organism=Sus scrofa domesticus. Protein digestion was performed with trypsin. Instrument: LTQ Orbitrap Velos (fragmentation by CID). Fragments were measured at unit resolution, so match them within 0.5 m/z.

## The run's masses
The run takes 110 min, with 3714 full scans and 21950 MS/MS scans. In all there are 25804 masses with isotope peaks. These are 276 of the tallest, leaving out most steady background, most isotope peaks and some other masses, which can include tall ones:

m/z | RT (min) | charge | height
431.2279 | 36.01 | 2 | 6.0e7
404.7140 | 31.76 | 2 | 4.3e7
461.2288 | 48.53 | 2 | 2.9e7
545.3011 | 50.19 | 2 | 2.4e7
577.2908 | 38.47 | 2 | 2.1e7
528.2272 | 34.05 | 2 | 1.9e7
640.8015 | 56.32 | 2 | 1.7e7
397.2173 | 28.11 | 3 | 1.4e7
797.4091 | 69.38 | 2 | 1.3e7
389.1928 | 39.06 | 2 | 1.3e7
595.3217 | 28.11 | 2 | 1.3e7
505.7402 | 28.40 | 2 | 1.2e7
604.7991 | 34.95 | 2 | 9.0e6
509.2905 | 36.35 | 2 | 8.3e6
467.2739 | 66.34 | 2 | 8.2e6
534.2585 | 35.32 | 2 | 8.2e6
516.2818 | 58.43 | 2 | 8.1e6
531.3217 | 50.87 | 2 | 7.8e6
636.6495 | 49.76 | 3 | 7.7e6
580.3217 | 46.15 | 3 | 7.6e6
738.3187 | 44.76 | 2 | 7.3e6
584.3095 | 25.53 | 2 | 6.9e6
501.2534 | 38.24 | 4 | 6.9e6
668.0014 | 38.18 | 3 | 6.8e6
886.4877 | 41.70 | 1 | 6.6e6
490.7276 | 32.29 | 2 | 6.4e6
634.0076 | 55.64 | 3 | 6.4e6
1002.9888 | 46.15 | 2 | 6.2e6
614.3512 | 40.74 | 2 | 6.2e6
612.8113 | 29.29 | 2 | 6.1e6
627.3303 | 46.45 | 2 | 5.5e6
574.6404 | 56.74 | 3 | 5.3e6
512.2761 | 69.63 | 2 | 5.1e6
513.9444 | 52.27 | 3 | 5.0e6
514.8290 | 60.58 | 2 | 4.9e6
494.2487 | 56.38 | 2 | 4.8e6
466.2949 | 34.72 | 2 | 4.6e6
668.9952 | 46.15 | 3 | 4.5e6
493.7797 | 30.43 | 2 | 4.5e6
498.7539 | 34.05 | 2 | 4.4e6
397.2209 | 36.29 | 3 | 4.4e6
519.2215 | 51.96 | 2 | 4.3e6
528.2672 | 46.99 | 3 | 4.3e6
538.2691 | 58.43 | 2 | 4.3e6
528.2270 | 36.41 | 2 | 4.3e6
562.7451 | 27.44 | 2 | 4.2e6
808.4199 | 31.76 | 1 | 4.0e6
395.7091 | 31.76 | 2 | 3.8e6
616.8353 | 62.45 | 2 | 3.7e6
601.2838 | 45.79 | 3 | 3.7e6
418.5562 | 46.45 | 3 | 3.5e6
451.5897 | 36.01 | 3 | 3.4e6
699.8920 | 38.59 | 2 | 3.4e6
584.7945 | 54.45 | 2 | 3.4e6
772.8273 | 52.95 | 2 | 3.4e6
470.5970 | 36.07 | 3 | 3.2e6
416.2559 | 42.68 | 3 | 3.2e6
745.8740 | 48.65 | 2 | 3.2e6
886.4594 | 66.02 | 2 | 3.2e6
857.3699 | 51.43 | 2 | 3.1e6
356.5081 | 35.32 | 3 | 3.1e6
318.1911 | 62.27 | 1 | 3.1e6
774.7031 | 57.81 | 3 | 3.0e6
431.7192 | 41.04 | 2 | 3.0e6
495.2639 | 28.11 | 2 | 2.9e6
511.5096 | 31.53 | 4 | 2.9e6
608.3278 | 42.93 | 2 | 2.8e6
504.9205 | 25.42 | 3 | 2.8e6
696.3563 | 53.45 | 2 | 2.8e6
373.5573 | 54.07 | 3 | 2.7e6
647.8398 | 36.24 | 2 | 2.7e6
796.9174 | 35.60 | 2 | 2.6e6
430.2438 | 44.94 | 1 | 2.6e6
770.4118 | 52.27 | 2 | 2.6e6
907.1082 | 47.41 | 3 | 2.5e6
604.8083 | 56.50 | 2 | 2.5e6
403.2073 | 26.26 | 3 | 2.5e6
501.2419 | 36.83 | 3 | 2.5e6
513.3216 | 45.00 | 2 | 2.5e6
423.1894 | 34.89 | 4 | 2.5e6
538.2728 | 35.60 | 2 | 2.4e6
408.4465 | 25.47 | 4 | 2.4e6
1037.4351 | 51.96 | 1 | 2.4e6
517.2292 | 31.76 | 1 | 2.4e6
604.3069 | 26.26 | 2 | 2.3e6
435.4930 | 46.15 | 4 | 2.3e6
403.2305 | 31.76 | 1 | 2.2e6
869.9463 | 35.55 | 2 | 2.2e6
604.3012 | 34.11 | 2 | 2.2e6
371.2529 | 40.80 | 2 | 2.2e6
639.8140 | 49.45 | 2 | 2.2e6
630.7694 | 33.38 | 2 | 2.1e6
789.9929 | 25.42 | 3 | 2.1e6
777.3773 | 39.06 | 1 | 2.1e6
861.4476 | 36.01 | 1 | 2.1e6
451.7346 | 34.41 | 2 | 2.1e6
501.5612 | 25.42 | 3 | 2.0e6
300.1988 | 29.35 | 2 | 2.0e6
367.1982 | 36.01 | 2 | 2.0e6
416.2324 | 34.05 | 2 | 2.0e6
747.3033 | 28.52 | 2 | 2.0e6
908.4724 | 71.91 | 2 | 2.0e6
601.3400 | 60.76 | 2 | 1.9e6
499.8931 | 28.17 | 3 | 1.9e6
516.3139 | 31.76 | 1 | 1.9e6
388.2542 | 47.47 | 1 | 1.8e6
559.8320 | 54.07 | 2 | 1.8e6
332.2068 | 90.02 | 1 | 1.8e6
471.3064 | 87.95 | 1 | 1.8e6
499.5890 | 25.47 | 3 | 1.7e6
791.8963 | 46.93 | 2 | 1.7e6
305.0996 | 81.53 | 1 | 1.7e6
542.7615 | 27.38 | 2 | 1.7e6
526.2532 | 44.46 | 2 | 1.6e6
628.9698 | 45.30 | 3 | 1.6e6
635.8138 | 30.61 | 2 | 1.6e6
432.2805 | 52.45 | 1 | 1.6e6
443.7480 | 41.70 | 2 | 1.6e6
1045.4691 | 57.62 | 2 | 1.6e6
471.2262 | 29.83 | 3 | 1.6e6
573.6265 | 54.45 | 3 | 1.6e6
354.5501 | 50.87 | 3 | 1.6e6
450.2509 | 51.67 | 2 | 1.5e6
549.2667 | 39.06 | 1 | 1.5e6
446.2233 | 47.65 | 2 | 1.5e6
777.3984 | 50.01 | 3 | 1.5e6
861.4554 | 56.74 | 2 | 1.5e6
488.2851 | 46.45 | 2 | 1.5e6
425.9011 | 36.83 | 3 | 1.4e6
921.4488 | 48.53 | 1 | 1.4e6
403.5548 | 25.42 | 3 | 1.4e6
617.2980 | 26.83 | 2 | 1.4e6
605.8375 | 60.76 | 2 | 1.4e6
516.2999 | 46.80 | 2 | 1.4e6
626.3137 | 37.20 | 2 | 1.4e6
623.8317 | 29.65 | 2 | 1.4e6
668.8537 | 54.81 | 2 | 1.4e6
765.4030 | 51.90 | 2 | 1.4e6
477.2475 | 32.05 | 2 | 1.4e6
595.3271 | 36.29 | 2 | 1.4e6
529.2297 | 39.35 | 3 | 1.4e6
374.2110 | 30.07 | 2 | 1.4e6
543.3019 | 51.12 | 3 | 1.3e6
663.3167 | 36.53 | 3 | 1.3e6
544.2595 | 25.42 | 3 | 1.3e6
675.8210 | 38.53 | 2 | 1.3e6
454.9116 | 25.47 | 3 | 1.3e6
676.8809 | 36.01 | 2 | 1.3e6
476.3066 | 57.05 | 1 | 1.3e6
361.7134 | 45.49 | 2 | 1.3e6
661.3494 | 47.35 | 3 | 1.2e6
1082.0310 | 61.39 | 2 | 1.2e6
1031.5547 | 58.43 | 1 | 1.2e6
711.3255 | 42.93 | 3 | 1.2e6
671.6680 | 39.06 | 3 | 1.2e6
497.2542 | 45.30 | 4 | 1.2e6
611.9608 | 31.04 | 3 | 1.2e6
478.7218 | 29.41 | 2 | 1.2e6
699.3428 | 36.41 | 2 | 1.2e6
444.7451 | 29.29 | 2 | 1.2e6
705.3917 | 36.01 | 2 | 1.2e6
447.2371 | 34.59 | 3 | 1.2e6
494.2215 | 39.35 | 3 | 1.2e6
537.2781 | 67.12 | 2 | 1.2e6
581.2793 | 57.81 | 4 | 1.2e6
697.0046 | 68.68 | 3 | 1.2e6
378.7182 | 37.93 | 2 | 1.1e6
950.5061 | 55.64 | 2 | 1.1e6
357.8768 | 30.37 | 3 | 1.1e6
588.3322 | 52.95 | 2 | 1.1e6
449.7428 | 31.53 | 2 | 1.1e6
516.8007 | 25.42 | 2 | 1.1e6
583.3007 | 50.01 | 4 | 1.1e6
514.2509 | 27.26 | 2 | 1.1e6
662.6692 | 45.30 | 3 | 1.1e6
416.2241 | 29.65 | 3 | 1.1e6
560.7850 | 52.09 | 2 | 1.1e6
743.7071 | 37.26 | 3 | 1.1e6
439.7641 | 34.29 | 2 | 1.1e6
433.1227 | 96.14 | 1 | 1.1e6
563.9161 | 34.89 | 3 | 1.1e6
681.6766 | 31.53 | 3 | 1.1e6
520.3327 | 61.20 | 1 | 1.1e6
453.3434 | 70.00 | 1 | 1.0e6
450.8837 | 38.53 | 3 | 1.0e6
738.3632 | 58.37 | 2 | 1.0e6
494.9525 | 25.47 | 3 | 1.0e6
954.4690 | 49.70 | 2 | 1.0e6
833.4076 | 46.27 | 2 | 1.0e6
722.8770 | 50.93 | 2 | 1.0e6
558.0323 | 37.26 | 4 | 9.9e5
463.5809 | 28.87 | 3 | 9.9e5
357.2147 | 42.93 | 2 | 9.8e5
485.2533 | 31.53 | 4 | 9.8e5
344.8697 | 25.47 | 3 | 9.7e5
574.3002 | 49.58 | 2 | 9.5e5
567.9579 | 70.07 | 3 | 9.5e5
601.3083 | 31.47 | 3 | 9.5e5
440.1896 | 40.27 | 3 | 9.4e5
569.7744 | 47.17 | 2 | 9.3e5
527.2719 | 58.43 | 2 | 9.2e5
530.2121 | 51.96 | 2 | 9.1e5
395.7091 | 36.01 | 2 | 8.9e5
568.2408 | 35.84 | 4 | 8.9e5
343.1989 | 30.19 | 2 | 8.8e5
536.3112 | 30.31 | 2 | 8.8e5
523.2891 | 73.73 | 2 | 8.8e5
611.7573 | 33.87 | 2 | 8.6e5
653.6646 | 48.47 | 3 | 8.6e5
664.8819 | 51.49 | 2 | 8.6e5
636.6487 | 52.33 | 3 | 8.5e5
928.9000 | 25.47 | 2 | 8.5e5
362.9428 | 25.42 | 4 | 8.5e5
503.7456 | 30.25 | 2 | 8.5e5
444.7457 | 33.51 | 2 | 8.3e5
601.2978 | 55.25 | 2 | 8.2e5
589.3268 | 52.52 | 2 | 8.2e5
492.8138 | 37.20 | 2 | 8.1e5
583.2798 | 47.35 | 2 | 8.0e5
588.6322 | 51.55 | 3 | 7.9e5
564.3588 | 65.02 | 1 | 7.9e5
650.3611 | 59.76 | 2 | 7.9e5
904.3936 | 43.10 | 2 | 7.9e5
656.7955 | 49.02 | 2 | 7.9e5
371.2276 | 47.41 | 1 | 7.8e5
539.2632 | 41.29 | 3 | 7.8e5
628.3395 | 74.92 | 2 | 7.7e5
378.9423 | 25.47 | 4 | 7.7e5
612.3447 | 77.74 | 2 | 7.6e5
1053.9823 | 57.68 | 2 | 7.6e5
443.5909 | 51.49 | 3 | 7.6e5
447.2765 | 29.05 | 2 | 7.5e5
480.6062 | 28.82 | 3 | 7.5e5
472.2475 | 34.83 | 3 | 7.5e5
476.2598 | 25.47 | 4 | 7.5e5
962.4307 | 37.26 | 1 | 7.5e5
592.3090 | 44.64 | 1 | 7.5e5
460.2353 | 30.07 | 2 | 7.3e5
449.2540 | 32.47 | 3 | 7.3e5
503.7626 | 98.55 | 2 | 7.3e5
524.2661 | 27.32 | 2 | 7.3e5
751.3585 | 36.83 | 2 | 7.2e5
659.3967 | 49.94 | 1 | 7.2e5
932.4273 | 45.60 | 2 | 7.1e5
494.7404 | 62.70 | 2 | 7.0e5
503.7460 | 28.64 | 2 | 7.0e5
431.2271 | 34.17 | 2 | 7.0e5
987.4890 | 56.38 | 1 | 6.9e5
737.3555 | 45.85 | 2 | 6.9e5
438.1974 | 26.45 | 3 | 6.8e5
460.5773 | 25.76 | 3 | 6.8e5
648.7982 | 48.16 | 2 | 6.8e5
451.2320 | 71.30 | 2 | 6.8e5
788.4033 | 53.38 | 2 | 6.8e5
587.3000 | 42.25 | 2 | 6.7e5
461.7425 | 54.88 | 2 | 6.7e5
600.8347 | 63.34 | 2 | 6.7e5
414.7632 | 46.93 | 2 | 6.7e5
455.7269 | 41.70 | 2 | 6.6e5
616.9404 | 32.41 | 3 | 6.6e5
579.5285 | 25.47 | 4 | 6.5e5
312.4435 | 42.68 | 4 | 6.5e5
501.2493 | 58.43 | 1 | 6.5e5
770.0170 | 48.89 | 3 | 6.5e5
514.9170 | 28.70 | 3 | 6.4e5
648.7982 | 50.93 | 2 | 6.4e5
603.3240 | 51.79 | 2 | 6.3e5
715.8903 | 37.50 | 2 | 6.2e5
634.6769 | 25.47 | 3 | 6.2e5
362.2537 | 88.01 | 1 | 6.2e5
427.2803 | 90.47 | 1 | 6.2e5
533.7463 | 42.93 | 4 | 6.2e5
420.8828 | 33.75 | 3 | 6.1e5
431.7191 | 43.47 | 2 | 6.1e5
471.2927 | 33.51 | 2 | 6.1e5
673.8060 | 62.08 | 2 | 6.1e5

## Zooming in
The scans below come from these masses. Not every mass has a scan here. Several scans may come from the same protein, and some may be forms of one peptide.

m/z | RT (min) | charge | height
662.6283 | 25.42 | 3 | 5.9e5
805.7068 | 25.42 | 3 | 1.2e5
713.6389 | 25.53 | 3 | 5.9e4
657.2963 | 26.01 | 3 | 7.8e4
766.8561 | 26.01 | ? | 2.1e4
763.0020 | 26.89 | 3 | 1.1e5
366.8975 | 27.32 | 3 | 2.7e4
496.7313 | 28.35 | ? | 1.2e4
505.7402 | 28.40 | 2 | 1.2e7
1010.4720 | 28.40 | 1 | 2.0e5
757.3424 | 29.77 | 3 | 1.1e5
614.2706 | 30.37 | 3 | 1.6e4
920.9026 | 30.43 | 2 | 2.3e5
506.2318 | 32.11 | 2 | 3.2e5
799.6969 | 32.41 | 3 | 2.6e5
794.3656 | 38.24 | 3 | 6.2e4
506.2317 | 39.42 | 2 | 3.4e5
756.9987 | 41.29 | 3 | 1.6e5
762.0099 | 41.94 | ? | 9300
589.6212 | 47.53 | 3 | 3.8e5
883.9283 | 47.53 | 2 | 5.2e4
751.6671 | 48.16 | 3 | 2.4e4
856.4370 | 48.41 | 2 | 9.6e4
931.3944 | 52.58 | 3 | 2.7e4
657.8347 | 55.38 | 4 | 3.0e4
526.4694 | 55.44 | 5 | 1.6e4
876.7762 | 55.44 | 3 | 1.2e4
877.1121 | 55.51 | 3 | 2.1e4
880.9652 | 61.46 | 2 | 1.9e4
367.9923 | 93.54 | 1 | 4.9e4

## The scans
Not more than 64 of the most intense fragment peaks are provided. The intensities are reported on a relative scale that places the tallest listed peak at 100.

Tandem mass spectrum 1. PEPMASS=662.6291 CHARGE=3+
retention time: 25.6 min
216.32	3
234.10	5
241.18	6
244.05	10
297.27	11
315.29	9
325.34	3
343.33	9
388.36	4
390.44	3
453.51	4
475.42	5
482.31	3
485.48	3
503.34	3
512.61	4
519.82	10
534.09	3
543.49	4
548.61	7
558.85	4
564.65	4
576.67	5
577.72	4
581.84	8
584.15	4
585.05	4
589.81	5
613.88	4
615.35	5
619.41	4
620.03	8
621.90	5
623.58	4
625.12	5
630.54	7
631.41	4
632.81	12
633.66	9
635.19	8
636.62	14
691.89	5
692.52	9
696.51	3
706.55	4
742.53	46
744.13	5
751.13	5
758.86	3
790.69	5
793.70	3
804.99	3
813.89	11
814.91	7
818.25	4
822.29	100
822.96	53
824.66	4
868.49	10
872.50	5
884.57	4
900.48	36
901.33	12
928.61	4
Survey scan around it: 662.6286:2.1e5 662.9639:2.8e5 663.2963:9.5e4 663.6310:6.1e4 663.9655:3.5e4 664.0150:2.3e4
Ion assignments:
| m/z | ion |
|---|---|
| 822.29 | y13^2 |
| 742.53 | y12^2 |
| 900.48 | y15^2 |
| 519.82 | y8^2 |
| 244.05 | b3 |
| 343.33 | b4 |
| 581.84 | y14^3 |
| 691.89 | y11^2 |
| 388.36 | y3 |
Proposed peptide: GEGVC[Carbamidomethyl]TTQ[Deamidated]NSQQC[Carbamidomethyl]M[Oxidation]LKK - 45% or GEGVC[Carbamidomethyl]TTQN[Deamidated]SQQC[Carbamidomethyl]M[Oxidation]LKK - 30% or GEGVC[Carbamidomethyl]TTQNSQQ[Deamidated]C[Carbamidomethyl]M[Oxidation]LKK - 15% or GEGVC[Carbamidomethyl]TTQNSQ[Deamidated]QC[Carbamidomethyl]M[Oxidation]LKK - 5%
Localization is not certain.

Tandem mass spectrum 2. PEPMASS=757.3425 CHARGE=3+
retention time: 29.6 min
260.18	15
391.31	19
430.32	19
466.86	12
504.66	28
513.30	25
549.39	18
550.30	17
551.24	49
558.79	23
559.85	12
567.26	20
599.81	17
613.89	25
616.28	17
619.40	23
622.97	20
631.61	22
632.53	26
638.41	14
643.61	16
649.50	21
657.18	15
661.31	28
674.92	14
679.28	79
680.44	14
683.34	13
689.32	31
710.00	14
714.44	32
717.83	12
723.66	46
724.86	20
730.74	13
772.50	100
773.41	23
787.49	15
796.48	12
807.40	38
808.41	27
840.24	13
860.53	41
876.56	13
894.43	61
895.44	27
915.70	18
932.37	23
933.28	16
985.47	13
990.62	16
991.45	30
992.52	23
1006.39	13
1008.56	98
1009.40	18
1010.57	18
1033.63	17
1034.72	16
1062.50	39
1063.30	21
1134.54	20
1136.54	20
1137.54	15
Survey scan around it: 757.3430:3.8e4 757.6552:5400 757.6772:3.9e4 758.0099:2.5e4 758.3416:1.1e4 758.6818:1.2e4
Ion assignments:
| m/z | ion |
|---|---|
| 772.50 | b7 |
| 1008.56 | y8 |
| 679.28 | y5 |
| 894.43 | y7 |
| 551.24 | y4 |
| 860.53 | b15^2 |
| 1062.50 | b18^2 |
| 807.40 | y6 |
| 991.45 | y8-NH3 |
| 895.44 | y7 iso1 |
| 932.37 | b8 |
| 558.79 | b10-H2O^2 |
| 992.52 | y8-NH3 iso1 |
| 773.41 | b7 iso1 |
| 619.40 | y10^2 |
| 1136.54 | y9 |
| 1134.54 | b10 |
| 622.97 | b11-H2O^2 |
| 391.31 | y3 |
| 430.32 | b3 |
| 1009.40 | y8 iso1 |
| 616.28 | b5 |
| 933.28 | b8 iso1 |
| 260.18 | y2 |
| 787.49 | b14-H2O^2 |
| 1137.54 | y9 iso1 |
| 680.44 | y5 iso1 |
| 1006.39 | b17^2 |
| 796.48 | b14^2 |
| 466.86 | b8^2 |
Proposed peptide: C[Carbamidomethyl]LRGEGVC[Carbamidomethyl]TTQNSQQC[Carbamidomethyl]MLK - 99%

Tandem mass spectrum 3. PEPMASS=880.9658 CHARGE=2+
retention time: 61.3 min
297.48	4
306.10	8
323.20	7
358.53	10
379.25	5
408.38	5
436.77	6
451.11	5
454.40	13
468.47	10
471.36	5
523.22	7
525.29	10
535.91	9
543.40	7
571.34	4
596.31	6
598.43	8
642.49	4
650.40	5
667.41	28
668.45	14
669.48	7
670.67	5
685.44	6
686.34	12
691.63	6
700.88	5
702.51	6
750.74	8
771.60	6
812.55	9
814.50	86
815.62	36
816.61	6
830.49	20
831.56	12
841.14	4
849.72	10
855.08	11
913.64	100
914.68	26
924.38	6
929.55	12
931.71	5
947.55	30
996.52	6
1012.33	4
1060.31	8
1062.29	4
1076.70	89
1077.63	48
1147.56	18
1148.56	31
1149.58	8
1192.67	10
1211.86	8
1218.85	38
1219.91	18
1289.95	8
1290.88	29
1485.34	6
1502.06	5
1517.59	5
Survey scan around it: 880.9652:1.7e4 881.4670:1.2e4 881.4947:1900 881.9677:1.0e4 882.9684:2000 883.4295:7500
Ion assignments:
| m/z | ion |
|---|---|
| 913.64 | y8 |
| 1076.70 | y9 |
| 814.50 | y7 |
| 1077.63 | y9 iso1 |
| 1218.85 | y11 |
| 815.62 | y7 iso1 |
| 947.55 | b9 |
| 1290.88 | b12 |
| 667.41 | b7-H2O |
| 914.68 | y8 iso1 |
| 830.49 | b8-H2O |
| 1147.56 | y10 |
| 1219.91 | y11 iso1 |
| 454.40 | b4-H2O or y4-NH3 |
| 929.55 | b9-H2O |
| 358.53 | y3 |
| 525.29 | b5-H2O |
| 1289.95 | y12 |
| 543.40 | b5 |
| 596.31 | b6-H2O |
| 685.44 | b7 |
| 471.36 | y4 |
Proposed peptide: EQTLAAAYVPVM[Oxidation]LNPK - 99%

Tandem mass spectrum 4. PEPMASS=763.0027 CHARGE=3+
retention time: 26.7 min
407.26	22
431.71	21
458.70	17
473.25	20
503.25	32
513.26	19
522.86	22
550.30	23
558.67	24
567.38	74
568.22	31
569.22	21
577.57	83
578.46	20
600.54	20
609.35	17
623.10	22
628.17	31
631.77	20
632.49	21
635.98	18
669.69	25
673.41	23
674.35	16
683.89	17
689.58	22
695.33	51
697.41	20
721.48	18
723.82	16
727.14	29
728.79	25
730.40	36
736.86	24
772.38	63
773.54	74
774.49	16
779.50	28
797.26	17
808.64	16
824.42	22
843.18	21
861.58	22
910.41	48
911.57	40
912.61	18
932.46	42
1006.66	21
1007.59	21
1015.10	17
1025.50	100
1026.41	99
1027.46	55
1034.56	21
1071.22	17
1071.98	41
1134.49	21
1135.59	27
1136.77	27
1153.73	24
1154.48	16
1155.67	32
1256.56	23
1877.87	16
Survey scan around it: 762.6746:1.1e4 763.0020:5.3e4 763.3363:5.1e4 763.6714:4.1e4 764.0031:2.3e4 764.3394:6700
Against scan 2, the neutral mass is about 16.98 Da heavier. Shared peaks include scan 2's b7, b8 and b10. Moved by the same mass, divided by the ion's charge: scan 2's b18^2 to 1071.22, y6 to 824.42, y8 to 1025.50, y10^2 to 628.17.
Ion assignments:
| m/z | ion |
|---|---|
| 1025.50 | y8 |
| 577.57 | y9^2 |
| 567.38 | y4 |
| 772.38 | b7 |
| 695.33 | y5 |
| 932.46 | b8 |
| 568.22 | y4 iso1 |
| 628.17 | y10^2 |
| 673.41 | b6 |
| 550.30 | y4-NH3 |
| 824.42 | y6 |
| 407.26 | y3 |
| 1007.59 | y17^2 |
| 1134.49 | b10 |
| 631.77 | b11^2 |
| 513.26 | y8^2 |
| 797.26 | b14^2 |
| 1071.22 | b18^2 |
Proposed peptide: C[Carbamidomethyl]LRGEGVC[Carbamidomethyl]TTQNSQ[Deamidated]QC[Carbamidomethyl]M[Oxidation]LK - 55% or C[Carbamidomethyl]LRGEGVC[Carbamidomethyl]TTQN[Deamidated]SQQC[Carbamidomethyl]M[Oxidation]LK - 40%
Localization is not certain.

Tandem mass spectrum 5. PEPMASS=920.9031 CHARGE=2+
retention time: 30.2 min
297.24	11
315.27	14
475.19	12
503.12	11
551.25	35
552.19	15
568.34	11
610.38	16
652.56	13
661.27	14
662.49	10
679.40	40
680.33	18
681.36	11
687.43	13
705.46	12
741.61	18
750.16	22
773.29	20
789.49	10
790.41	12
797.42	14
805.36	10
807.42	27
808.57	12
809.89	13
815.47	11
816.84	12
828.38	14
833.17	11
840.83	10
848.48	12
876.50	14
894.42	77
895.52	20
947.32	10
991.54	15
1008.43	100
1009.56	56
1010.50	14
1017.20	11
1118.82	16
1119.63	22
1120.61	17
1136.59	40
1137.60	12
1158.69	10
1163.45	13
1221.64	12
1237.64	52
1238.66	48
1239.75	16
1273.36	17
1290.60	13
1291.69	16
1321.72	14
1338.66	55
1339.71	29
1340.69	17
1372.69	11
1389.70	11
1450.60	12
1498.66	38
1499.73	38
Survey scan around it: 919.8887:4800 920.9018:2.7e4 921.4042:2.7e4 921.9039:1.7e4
Relative to scan 2, the neutral mass is about 429.21 Da lighter. Shared peaks include scan 2's y4, y5, y6, y7, y8 and y9. Moved by the same mass: scan 2's b8 to 503.12 (b5 here), b10 to 705.46 (b7 here).
Ion assignments:
| m/z | ion |
|---|---|
| 1008.43 | y8 |
| 894.42 | y7 |
| 1009.56 | y8 iso1 |
| 1338.66 | y11 |
| 1237.64 | y10 |
| 1238.66 | y10 iso1 |
| 679.40 | y5 |
| 1136.59 | y9 |
| 1499.73 | y12 iso1 |
| 1498.66 | y12 |
| 551.25 | y4 |
| 1339.71 | y11 iso1 |
| 807.42 | y6 |
| 895.52 | y7 iso1 |
| 680.33 | y5 iso1 |
| 552.19 | y4 iso1 |
| 315.27 | a4 |
| 1290.60 | b12 |
| 705.46 | b7 |
| 1137.60 | y9 iso1 |
| 808.57 | y6 iso1 |
| 475.19 | a5 |
| 790.41 | y6-NH3 or y13-H2O^2 |
| 1450.60 | b13 |
| 503.12 | b5 |
| 789.49 | y6-H2O |
| 805.36 | a8 |
| 947.32 | b9 |
Proposed peptide: GEGVC[Carbamidomethyl]TTQNSQQC[Carbamidomethyl]MLK - 99%

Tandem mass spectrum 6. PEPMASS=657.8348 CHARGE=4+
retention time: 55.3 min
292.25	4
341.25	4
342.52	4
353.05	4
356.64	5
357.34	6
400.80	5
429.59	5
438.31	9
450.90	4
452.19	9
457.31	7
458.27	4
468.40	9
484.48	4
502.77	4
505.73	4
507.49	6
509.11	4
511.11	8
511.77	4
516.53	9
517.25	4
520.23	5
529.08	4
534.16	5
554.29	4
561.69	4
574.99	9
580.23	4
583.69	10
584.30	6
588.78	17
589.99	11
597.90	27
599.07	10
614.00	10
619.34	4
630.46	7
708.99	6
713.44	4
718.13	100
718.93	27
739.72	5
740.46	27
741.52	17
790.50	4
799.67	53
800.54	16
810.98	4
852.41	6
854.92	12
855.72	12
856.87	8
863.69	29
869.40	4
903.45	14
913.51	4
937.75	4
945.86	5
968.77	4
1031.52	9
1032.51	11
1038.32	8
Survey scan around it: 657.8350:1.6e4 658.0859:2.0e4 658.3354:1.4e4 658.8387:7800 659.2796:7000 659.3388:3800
Ion assignments:
| m/z | ion |
|---|---|
| 718.13 | y13^2 |
| 799.67 | y14^2 |
| 863.69 | y15^2 |
| 597.90 | b10^2 |
| 740.46 | b7 |
| 741.52 | b7 iso1 |
| 903.45 | b8 |
| 583.69 | b15^3 |
| 468.40 | y4 |
| 452.19 | b8^2 |
| 1031.52 | b9 |
| 516.53 | b9^2 |
| 1038.32 | y17^2 |
| 457.31 | b5 |
| 292.25 | y5^2 |
| 810.98 | b14^2 |
| 554.29 | b6 |
Proposed peptide: ARGDGPWYQYPTIDKALIDHSPK - 90%

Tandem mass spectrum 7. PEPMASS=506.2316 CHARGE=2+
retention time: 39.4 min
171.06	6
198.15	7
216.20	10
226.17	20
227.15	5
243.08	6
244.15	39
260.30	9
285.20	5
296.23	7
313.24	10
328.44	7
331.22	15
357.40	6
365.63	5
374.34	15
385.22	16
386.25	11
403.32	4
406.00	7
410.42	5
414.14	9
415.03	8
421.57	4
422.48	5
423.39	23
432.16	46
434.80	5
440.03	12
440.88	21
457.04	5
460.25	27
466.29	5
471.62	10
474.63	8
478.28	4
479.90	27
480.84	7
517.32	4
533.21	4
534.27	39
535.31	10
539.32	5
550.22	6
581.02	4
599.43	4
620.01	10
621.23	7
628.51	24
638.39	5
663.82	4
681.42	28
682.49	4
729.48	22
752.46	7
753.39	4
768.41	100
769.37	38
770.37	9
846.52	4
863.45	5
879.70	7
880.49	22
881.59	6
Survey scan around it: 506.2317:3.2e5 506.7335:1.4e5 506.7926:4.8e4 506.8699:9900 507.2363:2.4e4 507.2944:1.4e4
Ion assignments:
| m/z | ion |
|---|---|
| 768.41 | y6 |
| 534.27 | y4 |
| 244.15 | b2 |
| 769.37 | y6 iso1 |
| 681.42 | y5 |
| 460.25 | b4-H2O |
| 880.49 | b7 |
| 440.88 | b7^2 |
| 226.17 | b2-H2O |
| 331.22 | b3 |
| 374.34 | y3 |
| 313.24 | b3-H2O |
| 216.20 | a2 |
| 535.31 | y4 iso1 |
| 260.30 | y2 |
| 752.46 | b6 |
| 881.59 | b7 iso1 |
| 863.45 | b7-NH3 |
| 638.39 | b5 |
| 517.32 | y4-NH3 |
| 478.28 | b4 |
| 682.49 | y5 iso1 |
| 753.39 | b6 iso1 |
Proposed peptide: N[Deamidated]QSFC[Carbamidomethyl]NKI - 75% or NQ[Deamidated]SFC[Carbamidomethyl]NKI - 20%
Localization is not certain.

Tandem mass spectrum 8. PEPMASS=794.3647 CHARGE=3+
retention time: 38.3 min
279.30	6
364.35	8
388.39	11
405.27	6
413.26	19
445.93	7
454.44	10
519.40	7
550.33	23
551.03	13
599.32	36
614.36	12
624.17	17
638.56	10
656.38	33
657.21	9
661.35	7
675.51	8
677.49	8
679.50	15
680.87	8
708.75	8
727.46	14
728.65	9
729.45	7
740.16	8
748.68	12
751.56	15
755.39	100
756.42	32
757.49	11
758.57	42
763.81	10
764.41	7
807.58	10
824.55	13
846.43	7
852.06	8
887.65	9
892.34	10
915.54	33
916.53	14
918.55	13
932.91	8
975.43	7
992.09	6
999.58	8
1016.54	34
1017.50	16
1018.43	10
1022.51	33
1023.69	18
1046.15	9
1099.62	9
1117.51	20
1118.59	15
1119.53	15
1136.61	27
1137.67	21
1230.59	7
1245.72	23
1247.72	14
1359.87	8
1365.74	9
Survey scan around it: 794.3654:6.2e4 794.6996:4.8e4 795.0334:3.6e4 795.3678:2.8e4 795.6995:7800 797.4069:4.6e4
Ion assignments:
| m/z | ion |
|---|---|
| 755.39 | b7 |
| 599.32 | b5 |
| 1016.54 | b9 |
| 915.54 | b8 |
| 1022.51 | y8 |
| 656.38 | b6 |
| 756.42 | b7 iso1 |
| 1136.61 | y9 |
| 550.33 | b10-H2O^2 |
| 1245.72 | b11 |
| 1137.67 | y9 iso1 |
| 1117.51 | b10 |
| 413.26 | b3 |
| 1023.69 | y8 iso1 |
| 1017.50 | b9 iso1 |
| 679.50 | y5 |
| 727.46 | a7 |
| 916.53 | b8 iso1 |
| 918.55 | y7-NH3 |
| 614.36 | b11-H2O^2 |
| 388.39 | y3 |
| 807.58 | y6 |
| 892.34 | y15^2 |
| 657.21 | b6 iso1 |
| 1365.74 | y11 |
| 852.06 | b15^2 |
| 999.58 | b9-NH3 |
| 661.35 | y5-H2O |
| 519.40 | y4 |
Proposed peptide: C[Pyro-carbamidomethyl]LRGEGVC[Carbamidomethyl]TTQNSQQC[Carbamidomethyl]MLKK - 65%

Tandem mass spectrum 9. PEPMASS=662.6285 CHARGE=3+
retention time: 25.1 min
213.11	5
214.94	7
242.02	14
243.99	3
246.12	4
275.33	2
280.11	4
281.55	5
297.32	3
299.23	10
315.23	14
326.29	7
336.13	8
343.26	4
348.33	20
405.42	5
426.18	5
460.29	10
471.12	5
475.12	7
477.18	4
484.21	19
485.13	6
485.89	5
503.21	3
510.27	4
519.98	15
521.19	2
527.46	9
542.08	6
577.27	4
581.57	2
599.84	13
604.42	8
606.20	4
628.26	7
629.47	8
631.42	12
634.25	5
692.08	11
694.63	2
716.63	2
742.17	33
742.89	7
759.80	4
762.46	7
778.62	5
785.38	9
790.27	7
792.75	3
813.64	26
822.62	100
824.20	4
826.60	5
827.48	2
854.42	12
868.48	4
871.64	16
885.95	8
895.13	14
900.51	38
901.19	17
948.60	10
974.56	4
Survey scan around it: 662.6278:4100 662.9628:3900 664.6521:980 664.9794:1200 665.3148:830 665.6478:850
Ion assignments:
| m/z | ion |
|---|---|
| 822.62 | y13^2 |
| 900.51 | y15^2 |
| 742.17 | y12^2 |
| 348.33 | y5^2 |
| 315.23 | a4 |
| 692.08 | y11^2 |
| 604.42 | b6 |
| 343.26 | b4 |
| 577.27 | y9^2 |
| 503.21 | b5 |
| 243.99 | b3 |
| 275.33 | y2 |
Proposed peptide: GEGVC[Carbamidomethyl]TTQNSQQ[Deamidated]C[Carbamidomethyl]M[Oxidation]LKK - 50% or GEGVC[Carbamidomethyl]TTQN[Deamidated]SQQC[Carbamidomethyl]M[Oxidation]LKK - 35% or GEGVC[Carbamidomethyl]TTQNSQ[Deamidated]QC[Carbamidomethyl]M[Oxidation]LKK - 10%
Localization is not certain.

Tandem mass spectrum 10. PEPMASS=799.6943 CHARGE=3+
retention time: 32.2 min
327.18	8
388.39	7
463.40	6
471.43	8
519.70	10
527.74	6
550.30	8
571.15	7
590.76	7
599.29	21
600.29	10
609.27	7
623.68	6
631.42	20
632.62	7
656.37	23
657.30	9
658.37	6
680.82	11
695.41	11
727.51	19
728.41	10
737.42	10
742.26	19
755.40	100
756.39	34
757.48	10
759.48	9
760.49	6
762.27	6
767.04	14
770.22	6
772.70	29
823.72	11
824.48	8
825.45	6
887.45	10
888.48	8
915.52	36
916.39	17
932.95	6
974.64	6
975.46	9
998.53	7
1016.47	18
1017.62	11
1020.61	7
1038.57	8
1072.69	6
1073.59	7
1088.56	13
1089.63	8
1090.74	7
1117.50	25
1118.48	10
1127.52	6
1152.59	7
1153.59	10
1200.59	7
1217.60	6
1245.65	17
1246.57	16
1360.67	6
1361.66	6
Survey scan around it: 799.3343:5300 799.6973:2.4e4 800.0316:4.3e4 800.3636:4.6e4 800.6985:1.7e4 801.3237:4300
Ion assignments:
| m/z | ion |
|---|---|
| 755.40 | b7 |
| 915.52 | b8 |
| 756.39 | b7 iso1 |
| 1117.50 | b10 |
| 656.37 | b6 |
| 599.29 | b5 |
| 742.26 | y12^2 |
| 1016.47 | b9 |
| 916.39 | b8 iso1 |
| 1245.65 | b11 |
| 1246.57 | b11 iso1 |
| 695.41 | y5 |
| 1017.62 | b9 iso1 |
| 887.45 | a8 |
| 737.42 | b7-H2O |
| 1118.48 | b10 iso1 |
| 600.29 | b5 iso1 |
| 657.30 | b6 iso1 |
| 1038.57 | y8 |
| 550.30 | b10-H2O^2 |
| 1152.59 | y9 |
| 388.39 | y3 |
| 1020.61 | y8-H2O |
| 998.53 | b9-H2O |
| 1127.52 | y19^2 |
Proposed peptide: C[Pyro-carbamidomethyl]LRGEGVC[Carbamidomethyl]TTQNSQQC[Carbamidomethyl]M[Oxidation]LKK - 70%

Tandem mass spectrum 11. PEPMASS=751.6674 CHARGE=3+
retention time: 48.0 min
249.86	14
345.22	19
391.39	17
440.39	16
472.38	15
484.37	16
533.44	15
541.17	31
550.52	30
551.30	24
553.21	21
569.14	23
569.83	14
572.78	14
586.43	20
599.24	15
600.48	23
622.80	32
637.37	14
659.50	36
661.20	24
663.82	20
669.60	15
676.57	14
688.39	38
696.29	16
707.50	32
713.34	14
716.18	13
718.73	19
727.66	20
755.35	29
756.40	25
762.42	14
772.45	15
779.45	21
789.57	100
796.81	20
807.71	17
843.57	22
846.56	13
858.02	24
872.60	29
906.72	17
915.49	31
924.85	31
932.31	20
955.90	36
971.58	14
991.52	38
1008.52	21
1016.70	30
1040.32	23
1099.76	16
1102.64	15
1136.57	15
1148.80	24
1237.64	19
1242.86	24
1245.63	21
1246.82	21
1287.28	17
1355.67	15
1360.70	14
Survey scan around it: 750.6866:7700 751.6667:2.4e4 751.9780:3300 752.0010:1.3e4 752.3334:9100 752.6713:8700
Relative to scan 2, the neutral mass is about 17.03 Da lighter. Recurring here: scan 2's y3, y8 and y9. Moved by the same mass: scan 2's b5 to 599.24, b7 to 755.35, b8 to 915.49.
Ion assignments:
| m/z | ion |
|---|---|
| 789.57 | y6-H2O |
| 991.52 | y8-NH3 |
| 915.49 | b8 |
| 550.52 | b10-H2O^2 |
| 755.35 | b7 |
| 569.14 | y9^2 |
| 1008.52 | y8 |
| 1245.63 | b11 |
| 932.31 | b16^2 |
| 1237.64 | y10 |
| 391.39 | y3 |
| 1136.57 | y9 |
| 599.24 | b5 |
Proposed peptide: C[Pyro-carbamidomethyl]LRGEGVC[Carbamidomethyl]TTQNSQQC[Carbamidomethyl]MLK - 70%

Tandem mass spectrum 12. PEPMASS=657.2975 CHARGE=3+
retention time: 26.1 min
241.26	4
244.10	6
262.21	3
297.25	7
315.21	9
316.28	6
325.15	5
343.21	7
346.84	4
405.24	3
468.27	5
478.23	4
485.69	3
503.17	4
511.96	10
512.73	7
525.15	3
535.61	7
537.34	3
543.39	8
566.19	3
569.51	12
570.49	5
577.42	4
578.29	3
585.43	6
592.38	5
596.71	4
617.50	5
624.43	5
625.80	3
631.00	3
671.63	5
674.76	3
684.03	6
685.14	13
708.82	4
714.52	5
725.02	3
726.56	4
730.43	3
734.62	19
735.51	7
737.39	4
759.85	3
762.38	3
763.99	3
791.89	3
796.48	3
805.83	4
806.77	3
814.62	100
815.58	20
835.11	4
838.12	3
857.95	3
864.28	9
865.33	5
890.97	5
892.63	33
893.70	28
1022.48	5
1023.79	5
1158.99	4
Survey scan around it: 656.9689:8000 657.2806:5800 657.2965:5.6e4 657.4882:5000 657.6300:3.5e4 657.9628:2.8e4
Ion assignments:
| m/z | ion |
|---|---|
| 814.62 | y13^2 |
| 892.63 | y15^2 |
| 734.62 | y12^2 |
| 569.51 | y9^2 |
| 511.96 | y8^2 |
| 864.28 | y14^2 |
| 315.21 | a4 |
| 543.39 | y13^3 |
| 343.21 | b4 |
| 244.10 | b3 |
| 684.03 | y11^2 |
| 1022.48 | y8 |
| 325.15 | b4-H2O |
| 503.17 | b5 |
Proposed peptide: GEGVC[Carbamidomethyl]TTQN[Deamidated]SQQC[Carbamidomethyl]MLKK - 80% or GEGVC[Carbamidomethyl]TTQ[Deamidated]NSQQC[Carbamidomethyl]MLKK - 10%
Localization is not certain.

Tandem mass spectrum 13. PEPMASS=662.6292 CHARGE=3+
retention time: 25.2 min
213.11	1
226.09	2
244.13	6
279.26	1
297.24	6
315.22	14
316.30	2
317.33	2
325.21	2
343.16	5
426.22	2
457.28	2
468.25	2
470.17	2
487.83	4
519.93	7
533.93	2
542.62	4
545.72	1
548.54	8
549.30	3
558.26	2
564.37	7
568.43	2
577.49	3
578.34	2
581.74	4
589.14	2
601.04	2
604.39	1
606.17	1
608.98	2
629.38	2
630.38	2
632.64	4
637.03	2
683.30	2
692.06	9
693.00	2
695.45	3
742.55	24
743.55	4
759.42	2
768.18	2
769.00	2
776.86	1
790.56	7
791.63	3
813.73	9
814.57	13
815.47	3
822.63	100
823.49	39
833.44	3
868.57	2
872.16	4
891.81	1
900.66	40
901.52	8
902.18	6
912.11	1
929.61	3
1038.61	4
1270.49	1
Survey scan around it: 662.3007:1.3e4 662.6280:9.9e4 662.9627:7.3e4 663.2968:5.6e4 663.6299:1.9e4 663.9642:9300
Ion assignments:
| m/z | ion |
|---|---|
| 822.63 | y13^2 |
| 900.66 | y15^2 |
| 742.55 | y12^2 |
| 315.22 | a4 |
| 692.06 | y11^2 |
| 813.73 | y13-H2O^2 or y13-NH3^2 |
| 548.54 | y13^3 |
| 519.93 | y8^2 |
| 244.13 | b3 |
| 343.16 | b4 |
| 1038.61 | y8 |
| 872.16 | y14^2 |
| 577.49 | y9^2 |
| 833.44 | b8 |
| 695.45 | y5 |
| 568.43 | y9-H2O^2 |
Proposed peptide: GEGVC[Carbamidomethyl]TTQN[Deamidated]SQQC[Carbamidomethyl]M[Oxidation]LKK - 80% or GEGVC[Carbamidomethyl]TTQNSQQ[Deamidated]C[Carbamidomethyl]M[Oxidation]LKK - 10%
Localization is not certain.

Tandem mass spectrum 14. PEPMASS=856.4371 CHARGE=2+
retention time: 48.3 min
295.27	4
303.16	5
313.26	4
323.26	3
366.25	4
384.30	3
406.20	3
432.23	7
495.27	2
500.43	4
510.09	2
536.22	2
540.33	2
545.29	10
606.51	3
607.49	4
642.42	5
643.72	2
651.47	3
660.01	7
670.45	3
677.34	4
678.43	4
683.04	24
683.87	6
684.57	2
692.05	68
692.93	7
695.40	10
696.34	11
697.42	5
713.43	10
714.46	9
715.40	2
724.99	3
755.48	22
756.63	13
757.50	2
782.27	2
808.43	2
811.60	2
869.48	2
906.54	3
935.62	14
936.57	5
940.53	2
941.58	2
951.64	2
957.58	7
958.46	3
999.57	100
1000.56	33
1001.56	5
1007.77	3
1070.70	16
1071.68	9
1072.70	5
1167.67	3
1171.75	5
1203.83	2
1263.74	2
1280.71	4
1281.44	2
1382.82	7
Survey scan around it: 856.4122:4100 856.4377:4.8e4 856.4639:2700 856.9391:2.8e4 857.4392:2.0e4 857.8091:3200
Ion assignments:
| m/z | ion |
|---|---|
| 999.57 | y8 |
| 692.05 | y12^2 |
| 1000.56 | y8 iso1 |
| 683.04 | y12-H2O^2 |
| 755.48 | y6 |
| 1070.70 | y9 |
| 696.34 | b7-NH3 |
| 713.43 | b7 |
| 695.40 | b7-H2O |
| 545.29 | y4 |
| 1071.68 | y9 iso1 |
| 1382.82 | y12 |
| 957.58 | b9 |
| 432.23 | y3 |
| 303.16 | y2 |
| 642.42 | b6 |
| 1171.75 | y10 |
| 697.42 | b7-NH3 iso1 |
| 500.43 | y8^2 |
| 1280.71 | b12 |
| 1167.67 | b11 |
| 958.46 | b9 iso1 |
| 940.53 | b9-NH3 |
| 1263.74 | b12-NH3 |
Proposed peptide: SLEPNTAPM[Oxidation]PLLEQR - 98%

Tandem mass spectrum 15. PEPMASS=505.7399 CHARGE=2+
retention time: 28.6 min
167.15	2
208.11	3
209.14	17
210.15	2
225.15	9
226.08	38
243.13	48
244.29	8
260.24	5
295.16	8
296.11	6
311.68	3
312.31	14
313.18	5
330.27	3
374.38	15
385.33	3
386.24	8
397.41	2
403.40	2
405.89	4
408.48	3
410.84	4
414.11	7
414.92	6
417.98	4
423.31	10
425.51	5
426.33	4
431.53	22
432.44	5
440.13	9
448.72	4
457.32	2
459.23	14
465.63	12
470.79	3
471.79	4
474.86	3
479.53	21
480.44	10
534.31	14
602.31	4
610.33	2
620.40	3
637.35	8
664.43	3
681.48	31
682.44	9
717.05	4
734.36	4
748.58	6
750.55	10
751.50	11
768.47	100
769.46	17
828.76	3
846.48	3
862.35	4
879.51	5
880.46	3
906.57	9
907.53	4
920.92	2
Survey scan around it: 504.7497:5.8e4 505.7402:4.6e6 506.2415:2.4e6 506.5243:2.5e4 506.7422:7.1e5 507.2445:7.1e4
Ion assignments:
| m/z | ion |
|---|---|
| 768.47 | y6 |
| 243.13 | b2 |
| 226.08 | b2-NH3 |
| 681.48 | y5 |
| 769.46 | y6 iso1 |
| 374.38 | y3 |
| 459.23 | b4-H2O |
| 534.31 | y4 |
| 312.31 | b3-H2O |
| 751.50 | b6 or y6-NH3 |
| 750.55 | y6-H2O |
| 225.15 | b2-H2O |
| 682.44 | y5 iso1 |
| 637.35 | b5 |
| 260.24 | y2 |
| 862.35 | b7-NH3 |
| 734.36 | b6-NH3 |
| 330.27 | b3 |
| 620.40 | b5-NH3 |
| 664.43 | y5-NH3 |
Proposed peptide: NQSFC[Carbamidomethyl]NKI - 99%

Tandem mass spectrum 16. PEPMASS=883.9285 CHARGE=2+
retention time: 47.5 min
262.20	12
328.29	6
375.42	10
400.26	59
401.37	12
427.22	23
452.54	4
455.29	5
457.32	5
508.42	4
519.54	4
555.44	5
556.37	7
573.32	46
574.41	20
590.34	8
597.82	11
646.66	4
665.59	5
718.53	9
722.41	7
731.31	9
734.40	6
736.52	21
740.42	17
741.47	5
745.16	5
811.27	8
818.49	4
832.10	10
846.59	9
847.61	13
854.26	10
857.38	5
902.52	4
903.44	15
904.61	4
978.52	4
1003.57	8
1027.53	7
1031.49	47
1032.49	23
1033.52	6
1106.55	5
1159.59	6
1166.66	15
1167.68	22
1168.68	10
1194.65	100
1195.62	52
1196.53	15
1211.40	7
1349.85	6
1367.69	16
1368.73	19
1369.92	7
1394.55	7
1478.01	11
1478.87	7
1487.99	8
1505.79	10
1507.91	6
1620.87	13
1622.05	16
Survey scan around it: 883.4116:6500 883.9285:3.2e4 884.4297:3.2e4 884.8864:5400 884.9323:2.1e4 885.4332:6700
Compared with scan 6, the neutral mass is about 861.47 Da lighter. Recurring here: that scan's b5, b7, b8, b9 and b10^2.
Ion assignments:
| m/z | ion |
|---|---|
| 1194.65 | b10 |
| 400.26 | b4 |
| 1195.62 | b10 iso1 |
| 1031.49 | b9 |
| 573.32 | y5 |
| 1032.49 | b9 iso1 |
| 736.52 | y6 |
| 574.41 | y5 iso1 |
| 740.42 | b7 |
| 1367.69 | y11 |
| 1622.05 | b14 iso1 |
| 903.44 | b8 |
| 1620.87 | b14 |
| 401.37 | b4 iso1 |
| 262.20 | y2 |
| 597.82 | b10^2 |
| 375.42 | y3 |
| 1505.79 | b13 |
| 846.59 | y7-H2O |
| 718.53 | y6-H2O |
| 1003.57 | a9 |
| 1027.53 | y8 |
| 556.37 | y5-NH3 |
| 722.41 | b7-H2O |
| 1349.85 | y11-H2O |
| 741.47 | b7 iso1 |
| 457.32 | b5 |
| 555.44 | y5-H2O |
| 904.61 | b8 iso1 |
Proposed peptide: ARGDGPWYQYPTIDK - 99%

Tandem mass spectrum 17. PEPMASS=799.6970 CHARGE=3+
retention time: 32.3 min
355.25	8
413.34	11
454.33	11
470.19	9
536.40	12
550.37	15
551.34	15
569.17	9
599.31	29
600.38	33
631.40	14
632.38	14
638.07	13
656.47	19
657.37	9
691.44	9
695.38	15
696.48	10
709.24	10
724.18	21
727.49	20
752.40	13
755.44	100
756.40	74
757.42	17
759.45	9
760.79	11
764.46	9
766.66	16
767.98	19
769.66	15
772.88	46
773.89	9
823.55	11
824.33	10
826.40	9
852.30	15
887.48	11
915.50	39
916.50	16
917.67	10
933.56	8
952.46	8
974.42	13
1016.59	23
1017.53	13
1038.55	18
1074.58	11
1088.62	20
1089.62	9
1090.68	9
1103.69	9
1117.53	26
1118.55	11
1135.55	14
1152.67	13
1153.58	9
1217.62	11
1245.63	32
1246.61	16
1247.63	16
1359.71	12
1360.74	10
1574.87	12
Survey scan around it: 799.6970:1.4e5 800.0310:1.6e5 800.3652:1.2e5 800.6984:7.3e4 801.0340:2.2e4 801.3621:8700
Ion assignments:
| m/z | ion |
|---|---|
| 755.44 | b7 |
| 915.50 | b8 |
| 600.38 | y15^3 |
| 1245.63 | b11 |
| 599.31 | b5 |
| 1117.53 | b10 |
| 1016.59 | b9 |
| 724.18 | b13^2 |
| 656.47 | b6 or y17-H2O^3 |
| 1038.55 | y8 |
| 916.50 | b8 iso1 |
| 1246.61 | b11 iso1 |
| 550.37 | b10-H2O^2 |
| 852.30 | b15^2 |
| 695.38 | y5 |
| 752.40 | y19^3 |
| 1017.53 | b9 iso1 |
| 1152.67 | y9 |
| 1574.87 | b14 |
| 1359.71 | b12 |
| 413.34 | b3 |
| 1118.55 | b10 iso1 |
| 887.48 | a8 |
| 823.55 | y6 |
| 1360.74 | b12 iso1 |
| 1153.58 | y9 iso1 |
| 470.19 | b4 |
| 691.44 | y11^2 |
| 933.56 | y7-H2O |
Proposed peptide: C[Pyro-carbamidomethyl]LRGEGVC[Carbamidomethyl]TTQNSQQC[Carbamidomethyl]M[Oxidation]LKK - 70%

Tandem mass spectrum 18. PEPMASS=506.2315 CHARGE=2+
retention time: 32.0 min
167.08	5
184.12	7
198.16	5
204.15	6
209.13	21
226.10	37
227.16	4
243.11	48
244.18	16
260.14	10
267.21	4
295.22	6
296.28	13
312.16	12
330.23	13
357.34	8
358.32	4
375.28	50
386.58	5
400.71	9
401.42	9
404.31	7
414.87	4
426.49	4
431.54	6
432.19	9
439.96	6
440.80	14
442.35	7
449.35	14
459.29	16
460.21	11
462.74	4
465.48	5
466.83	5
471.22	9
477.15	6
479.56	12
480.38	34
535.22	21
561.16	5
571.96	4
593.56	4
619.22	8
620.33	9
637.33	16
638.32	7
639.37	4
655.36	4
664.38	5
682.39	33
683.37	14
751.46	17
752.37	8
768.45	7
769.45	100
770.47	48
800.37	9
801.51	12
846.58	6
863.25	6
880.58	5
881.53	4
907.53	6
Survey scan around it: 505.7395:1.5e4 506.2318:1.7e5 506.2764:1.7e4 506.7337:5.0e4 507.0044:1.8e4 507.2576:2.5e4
Relative to scan 15, this peptide measures about 0.98 Da heavier. Recurring here: that scan's b2, b3, b5 and y2.
Ion assignments:
| m/z | ion |
|---|---|
| 769.45 | y6 |
| 375.28 | y3 |
| 243.11 | b2 |
| 770.47 | y6 iso1 |
| 226.10 | b2-NH3 |
| 682.39 | y5 |
| 535.22 | y4 |
| 751.46 | y6-H2O |
| 637.33 | b5 |
| 459.29 | b4-H2O |
| 449.35 | y7^2 or a4 |
| 683.37 | y5 iso1 |
| 330.23 | b3 |
| 312.16 | b3-H2O |
| 260.14 | y2 |
| 620.33 | b5-NH3 |
| 619.22 | b5-H2O |
| 357.34 | y3-H2O |
| 638.32 | b5 iso1 |
| 477.15 | b4 |
| 664.38 | y5-H2O |
Proposed peptide: NQSFC[Carbamidomethyl]N[Deamidated]KI - 99%

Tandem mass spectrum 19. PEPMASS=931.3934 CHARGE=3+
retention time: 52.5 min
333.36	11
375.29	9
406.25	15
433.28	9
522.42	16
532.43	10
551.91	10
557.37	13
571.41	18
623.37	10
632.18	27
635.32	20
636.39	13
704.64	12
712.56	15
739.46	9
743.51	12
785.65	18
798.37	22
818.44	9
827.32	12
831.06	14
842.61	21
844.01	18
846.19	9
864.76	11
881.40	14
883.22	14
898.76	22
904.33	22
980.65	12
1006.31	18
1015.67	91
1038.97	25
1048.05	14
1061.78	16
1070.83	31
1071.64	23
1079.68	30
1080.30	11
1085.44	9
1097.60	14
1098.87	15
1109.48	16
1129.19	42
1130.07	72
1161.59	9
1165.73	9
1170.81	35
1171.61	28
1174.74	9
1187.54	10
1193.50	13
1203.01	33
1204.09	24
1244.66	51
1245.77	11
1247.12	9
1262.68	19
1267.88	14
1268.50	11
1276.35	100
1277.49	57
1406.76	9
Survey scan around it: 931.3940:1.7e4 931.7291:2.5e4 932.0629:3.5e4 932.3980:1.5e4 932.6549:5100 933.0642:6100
Ion assignments:
| m/z | ion |
|---|---|
| 1276.35 | y21^2 |
| 1015.67 | y17^2 |
| 1129.19 | y19^2 |
| 1079.68 | y18^2 |
| 842.61 | y14^2 |
| 635.32 | b5 |
| 785.65 | y13^2 |
| 1109.48 | b9 |
| 557.37 | y5 |
| 333.36 | y3 |
| 1406.76 | y12 |
Proposed peptide: LQFM[Oxidation]VQGC[Carbamidomethyl]ENM[Dioxidation]C[Carbamidomethyl]PSMNLFSHGTR - 80% or LQFM[Oxidation]VQGC[Carbamidomethyl]ENMC[Carbamidomethyl]PSM[Dioxidation]NLFSHGTR - 10%
Localization is not certain.

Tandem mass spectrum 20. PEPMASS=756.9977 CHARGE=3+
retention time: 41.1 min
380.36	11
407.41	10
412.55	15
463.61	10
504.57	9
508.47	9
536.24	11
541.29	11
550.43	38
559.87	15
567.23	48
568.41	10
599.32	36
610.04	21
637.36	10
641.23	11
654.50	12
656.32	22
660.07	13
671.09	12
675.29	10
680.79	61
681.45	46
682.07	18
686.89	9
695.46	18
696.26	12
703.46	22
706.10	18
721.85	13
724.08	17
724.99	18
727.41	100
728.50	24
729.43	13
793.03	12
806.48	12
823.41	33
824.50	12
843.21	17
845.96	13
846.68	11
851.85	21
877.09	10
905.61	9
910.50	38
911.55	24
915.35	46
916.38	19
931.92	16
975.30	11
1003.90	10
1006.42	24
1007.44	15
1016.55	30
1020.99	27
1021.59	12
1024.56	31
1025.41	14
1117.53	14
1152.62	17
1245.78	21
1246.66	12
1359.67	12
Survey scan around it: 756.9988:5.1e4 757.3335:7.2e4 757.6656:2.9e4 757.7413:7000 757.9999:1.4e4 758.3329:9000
Ion assignments:
| m/z | ion |
|---|---|
| 727.41 | a7 |
| 567.23 | y4 |
| 915.35 | b8 |
| 550.43 | b10-H2O^2 |
| 910.50 | y7 |
| 599.32 | b5 |
| 823.41 | y6 |
| 1024.56 | y8 |
| 1016.55 | b9 |
| 911.55 | y7 iso1 |
| 656.32 | b6 |
| 851.85 | b15^2 |
| 916.38 | b8 iso1 |
| 695.46 | y5 |
| 724.08 | b13^2 |
| 1152.62 | y9 |
| 931.92 | b16^2 |
| 1025.41 | y8 iso1 |
| 1117.53 | b10 |
| 1359.67 | b12 |
| 824.50 | y6 iso1 |
| 568.41 | y4 iso1 |
| 407.41 | y3 |
Proposed peptide: C[Pyro-carbamidomethyl]LRGEGVC[Carbamidomethyl]TTQNSQQC[Carbamidomethyl]M[Oxidation]LK - 60%

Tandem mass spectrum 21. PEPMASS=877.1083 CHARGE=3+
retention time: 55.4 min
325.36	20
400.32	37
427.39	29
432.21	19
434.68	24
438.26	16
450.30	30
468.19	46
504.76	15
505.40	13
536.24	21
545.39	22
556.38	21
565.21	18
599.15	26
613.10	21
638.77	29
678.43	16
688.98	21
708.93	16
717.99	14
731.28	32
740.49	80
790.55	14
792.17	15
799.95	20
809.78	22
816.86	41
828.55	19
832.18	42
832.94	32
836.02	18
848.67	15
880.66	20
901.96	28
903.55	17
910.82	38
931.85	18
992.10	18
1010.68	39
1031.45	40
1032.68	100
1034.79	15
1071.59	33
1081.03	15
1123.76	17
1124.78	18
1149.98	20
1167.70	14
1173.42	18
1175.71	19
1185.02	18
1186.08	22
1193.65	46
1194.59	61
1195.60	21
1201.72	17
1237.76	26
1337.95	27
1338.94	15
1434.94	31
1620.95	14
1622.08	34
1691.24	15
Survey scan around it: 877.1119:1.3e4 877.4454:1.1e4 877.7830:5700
Ion assignments:
| m/z | ion |
|---|---|
| 740.49 | b7 |
| 1194.59 | b10 |
| 468.19 | y4 |
| 1031.45 | b9 |
| 910.82 | b16^2 |
| 400.32 | b4 |
| 1434.94 | y13 |
| 1337.95 | y12 |
| 1195.60 | b10 iso1 |
| 1149.98 | b20^2 |
| 880.66 | y8 |
| 903.55 | b8 |
| 1123.76 | y10 |
| 678.43 | y6-H2O |
| 1338.94 | y12 iso1 |
| 1081.03 | b19^2 |
| 717.99 | y13^2 |
| 1620.95 | b14 |
Proposed peptide: ARGDGPWYQYPTIDKALIDHSPK at M+1 - 30% or ARGDGPWYQ[Deamidated]YPTIDKALIDHSPK - 25%
The 1 Da shift has two readings: isotope or deamidation.

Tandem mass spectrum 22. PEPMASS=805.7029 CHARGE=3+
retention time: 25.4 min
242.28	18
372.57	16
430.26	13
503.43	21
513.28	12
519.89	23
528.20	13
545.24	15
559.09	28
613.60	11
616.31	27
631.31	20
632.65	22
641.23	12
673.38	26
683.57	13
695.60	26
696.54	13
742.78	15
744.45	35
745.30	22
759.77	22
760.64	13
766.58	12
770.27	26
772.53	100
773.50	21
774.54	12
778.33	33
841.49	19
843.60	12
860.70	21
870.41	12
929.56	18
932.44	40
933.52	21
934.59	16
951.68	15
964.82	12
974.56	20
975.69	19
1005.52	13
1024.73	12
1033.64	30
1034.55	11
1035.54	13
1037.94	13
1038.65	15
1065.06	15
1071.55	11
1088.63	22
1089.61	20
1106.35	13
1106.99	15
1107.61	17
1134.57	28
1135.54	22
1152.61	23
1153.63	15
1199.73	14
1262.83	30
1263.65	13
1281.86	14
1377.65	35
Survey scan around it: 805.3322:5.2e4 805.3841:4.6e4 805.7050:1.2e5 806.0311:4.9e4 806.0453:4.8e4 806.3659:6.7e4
Compared with scan 2, this peptide measures about 145.08 Da heavier. Shared peaks include scan 2's b3, b5, b7, b8 and b10. Moved by the same mass: scan 2's y8 to 1153.63 (y9 here).
Ion assignments:
| m/z | ion |
|---|---|
| 772.53 | b7 |
| 932.44 | b8 |
| 1377.65 | b12 |
| 744.45 | a7 |
| 1033.64 | b9 |
| 1134.57 | b10 |
| 616.31 | b5 |
| 673.38 | b6 |
| 519.89 | y8^2 |
| 773.50 | b7 iso1 |
| 1038.65 | y8 |
| 951.68 | y7 |
| 1153.63 | y9 |
| 430.26 | b3 |
| 1005.52 | a9 or b17-H2O^2 |
| 641.23 | y10^2 |
| 1034.55 | b9 iso1 |
Proposed peptide: C[Carbamidomethyl]LRGEGVC[Carbamidomethyl]TTQN[Deamidated]SQQC[Carbamidomethyl]M[Oxidation]LKK - 55% or C[Carbamidomethyl]LRGEGVC[Carbamidomethyl]TTQ[Deamidated]NSQQC[Carbamidomethyl]M[Oxidation]LKK - 40%
Localization is not certain.

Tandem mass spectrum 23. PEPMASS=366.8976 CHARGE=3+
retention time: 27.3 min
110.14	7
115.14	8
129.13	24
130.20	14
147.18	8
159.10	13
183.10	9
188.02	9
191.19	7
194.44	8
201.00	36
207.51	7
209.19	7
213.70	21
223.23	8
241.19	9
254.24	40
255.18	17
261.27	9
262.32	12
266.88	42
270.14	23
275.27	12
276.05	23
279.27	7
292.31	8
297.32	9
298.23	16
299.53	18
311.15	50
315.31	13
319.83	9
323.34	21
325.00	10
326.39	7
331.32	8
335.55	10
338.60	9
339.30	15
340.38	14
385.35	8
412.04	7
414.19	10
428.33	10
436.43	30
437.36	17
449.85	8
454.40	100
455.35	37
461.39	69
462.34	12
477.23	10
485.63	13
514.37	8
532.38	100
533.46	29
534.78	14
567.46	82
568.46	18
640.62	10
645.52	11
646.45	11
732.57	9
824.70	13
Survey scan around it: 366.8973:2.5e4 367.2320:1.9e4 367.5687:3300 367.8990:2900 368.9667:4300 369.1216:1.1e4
Ion assignments:
| m/z | ion |
|---|---|
| 532.38 | y4 |
| 454.40 | b4 |
| 567.46 | b5 |
| 461.39 | y3 |
| 266.88 | y4^2 |
| 254.24 | b2 |
| 455.35 | b4 iso1 |
| 533.46 | y4 iso1 |
| 323.34 | y5^2 |
| 568.46 | b5 iso1 |
| 339.30 | a3 |
| 824.70 | b7 |
| 159.10 | Imm-W |
| 275.27 | y2 |
| 462.34 | y3 iso1 |
| 645.52 | y5 |
| 319.83 | b6^2 |
| 732.57 | y6 |
| 147.18 | y1 |
Proposed peptide: RPLSLAWKK - 99%

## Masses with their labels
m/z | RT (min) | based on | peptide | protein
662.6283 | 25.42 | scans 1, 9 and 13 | GEGVC[Carbamidomethyl]TTQN[Deamidated]SQQC[Carbamidomethyl]M[Oxidation]LKK (site uncertain) | ACRV1
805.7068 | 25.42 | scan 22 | C[Carbamidomethyl]LRGEGVC[Carbamidomethyl]TTQN[Deamidated]SQQC[Carbamidomethyl]M[Oxidation]LKK (site uncertain) | ACRV1
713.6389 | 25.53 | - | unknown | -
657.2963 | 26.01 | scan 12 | GEGVC[Carbamidomethyl]TTQN[Deamidated]SQQC[Carbamidomethyl]MLKK (site uncertain) | ACRV1
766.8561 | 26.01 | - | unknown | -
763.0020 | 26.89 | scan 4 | C[Carbamidomethyl]LRGEGVC[Carbamidomethyl]TTQNSQ[Deamidated]QC[Carbamidomethyl]M[Oxidation]LK (site uncertain) | ACRV1
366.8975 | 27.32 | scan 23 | RPLSLAWKK | Uncharacterized protein (A0A8D0SLH5)
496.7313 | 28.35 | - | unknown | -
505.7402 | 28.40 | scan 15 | NQSFC[Carbamidomethyl]NKI | ACRV1
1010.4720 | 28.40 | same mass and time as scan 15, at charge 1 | NQSFC[Carbamidomethyl]NKI | ACRV1
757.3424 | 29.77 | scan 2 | C[Carbamidomethyl]LRGEGVC[Carbamidomethyl]TTQNSQQC[Carbamidomethyl]MLK | ACRV1
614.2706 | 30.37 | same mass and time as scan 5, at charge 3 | GEGVC[Carbamidomethyl]TTQNSQQC[Carbamidomethyl]MLK | ACRV1
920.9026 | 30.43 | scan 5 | GEGVC[Carbamidomethyl]TTQNSQQC[Carbamidomethyl]MLK | ACRV1
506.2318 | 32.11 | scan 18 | NQSFC[Carbamidomethyl]N[Deamidated]KI | ACRV1
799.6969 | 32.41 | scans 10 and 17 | C[Pyro-carbamidomethyl]LRGEGVC[Carbamidomethyl]TTQNSQQC[Carbamidomethyl]M[Oxidation]LKK (uncertain) | ACRV1, if the peptide is right
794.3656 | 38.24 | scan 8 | C[Pyro-carbamidomethyl]LRGEGVC[Carbamidomethyl]TTQNSQQC[Carbamidomethyl]MLKK (uncertain) | ACRV1, if the peptide is right
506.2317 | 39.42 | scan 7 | N[Deamidated]QSFC[Carbamidomethyl]NKI (site uncertain) | ACRV1
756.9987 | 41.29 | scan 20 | C[Pyro-carbamidomethyl]LRGEGVC[Carbamidomethyl]TTQNSQQC[Carbamidomethyl]M[Oxidation]LK (uncertain) | ACRV1, if the peptide is right
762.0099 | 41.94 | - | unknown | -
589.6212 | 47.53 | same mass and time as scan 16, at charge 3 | ARGDGPWYQYPTIDK | NDUFB5
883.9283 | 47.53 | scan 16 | ARGDGPWYQYPTIDK | NDUFB5
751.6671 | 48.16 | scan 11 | C[Pyro-carbamidomethyl]LRGEGVC[Carbamidomethyl]TTQNSQQC[Carbamidomethyl]MLK (uncertain) | ACRV1, if the peptide is right
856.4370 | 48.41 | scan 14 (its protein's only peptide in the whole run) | SLEPNTAPM[Oxidation]PLLEQR | LITAF domain-containing protein (A0A5G2QYT7) (rests on one peptide)
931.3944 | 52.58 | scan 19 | LQFM[Oxidation]VQGC[Carbamidomethyl]ENM[Dioxidation]C[Carbamidomethyl]PSMNLFSHGTR (site uncertain) | ACRV1
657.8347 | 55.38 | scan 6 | ARGDGPWYQYPTIDKALIDHSPK | NDUFB5
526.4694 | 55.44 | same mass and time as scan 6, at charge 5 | ARGDGPWYQYPTIDKALIDHSPK | NDUFB5
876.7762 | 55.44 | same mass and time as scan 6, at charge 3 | ARGDGPWYQYPTIDKALIDHSPK | NDUFB5
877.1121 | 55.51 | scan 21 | ARGDGPWYQYPTIDKALIDHSPK at M+1 (only a guess) | NDUFB5, if the peptide is right
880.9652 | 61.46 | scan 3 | EQTLAAAYVPVM[Oxidation]LNPK | Uncharacterized protein (A0A8D0SLH5)
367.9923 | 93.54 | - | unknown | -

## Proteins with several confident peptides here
- Scans 1, 2, 4, 5, 7, 9, 12, 13, 15, 18, 19 and 22: 6 peptides of Acrosomal vesicle protein 1 (ACRV1, D3K5J6). These scans cover residues 209-228, 235-257 and 265-272 of its 272 residues. Scans 8, 10, 11, 17 and 20 may belong here too.
- Scans 3 and 23: 2 peptides of Uncharacterized protein (A0A8D0SLH5). These scans cover residues 38-46 and 49-64 of its 122 residues.
- Scans 6 and 16: 2 peptides of NADH dehydrogenase [ubiquinone] 1 beta subcomplex subunit 5, mitochondrial (NDUFB5, A0A8D0U647). These scans cover residues 162-184 of its 189 residues. Scan 21 may belong here too.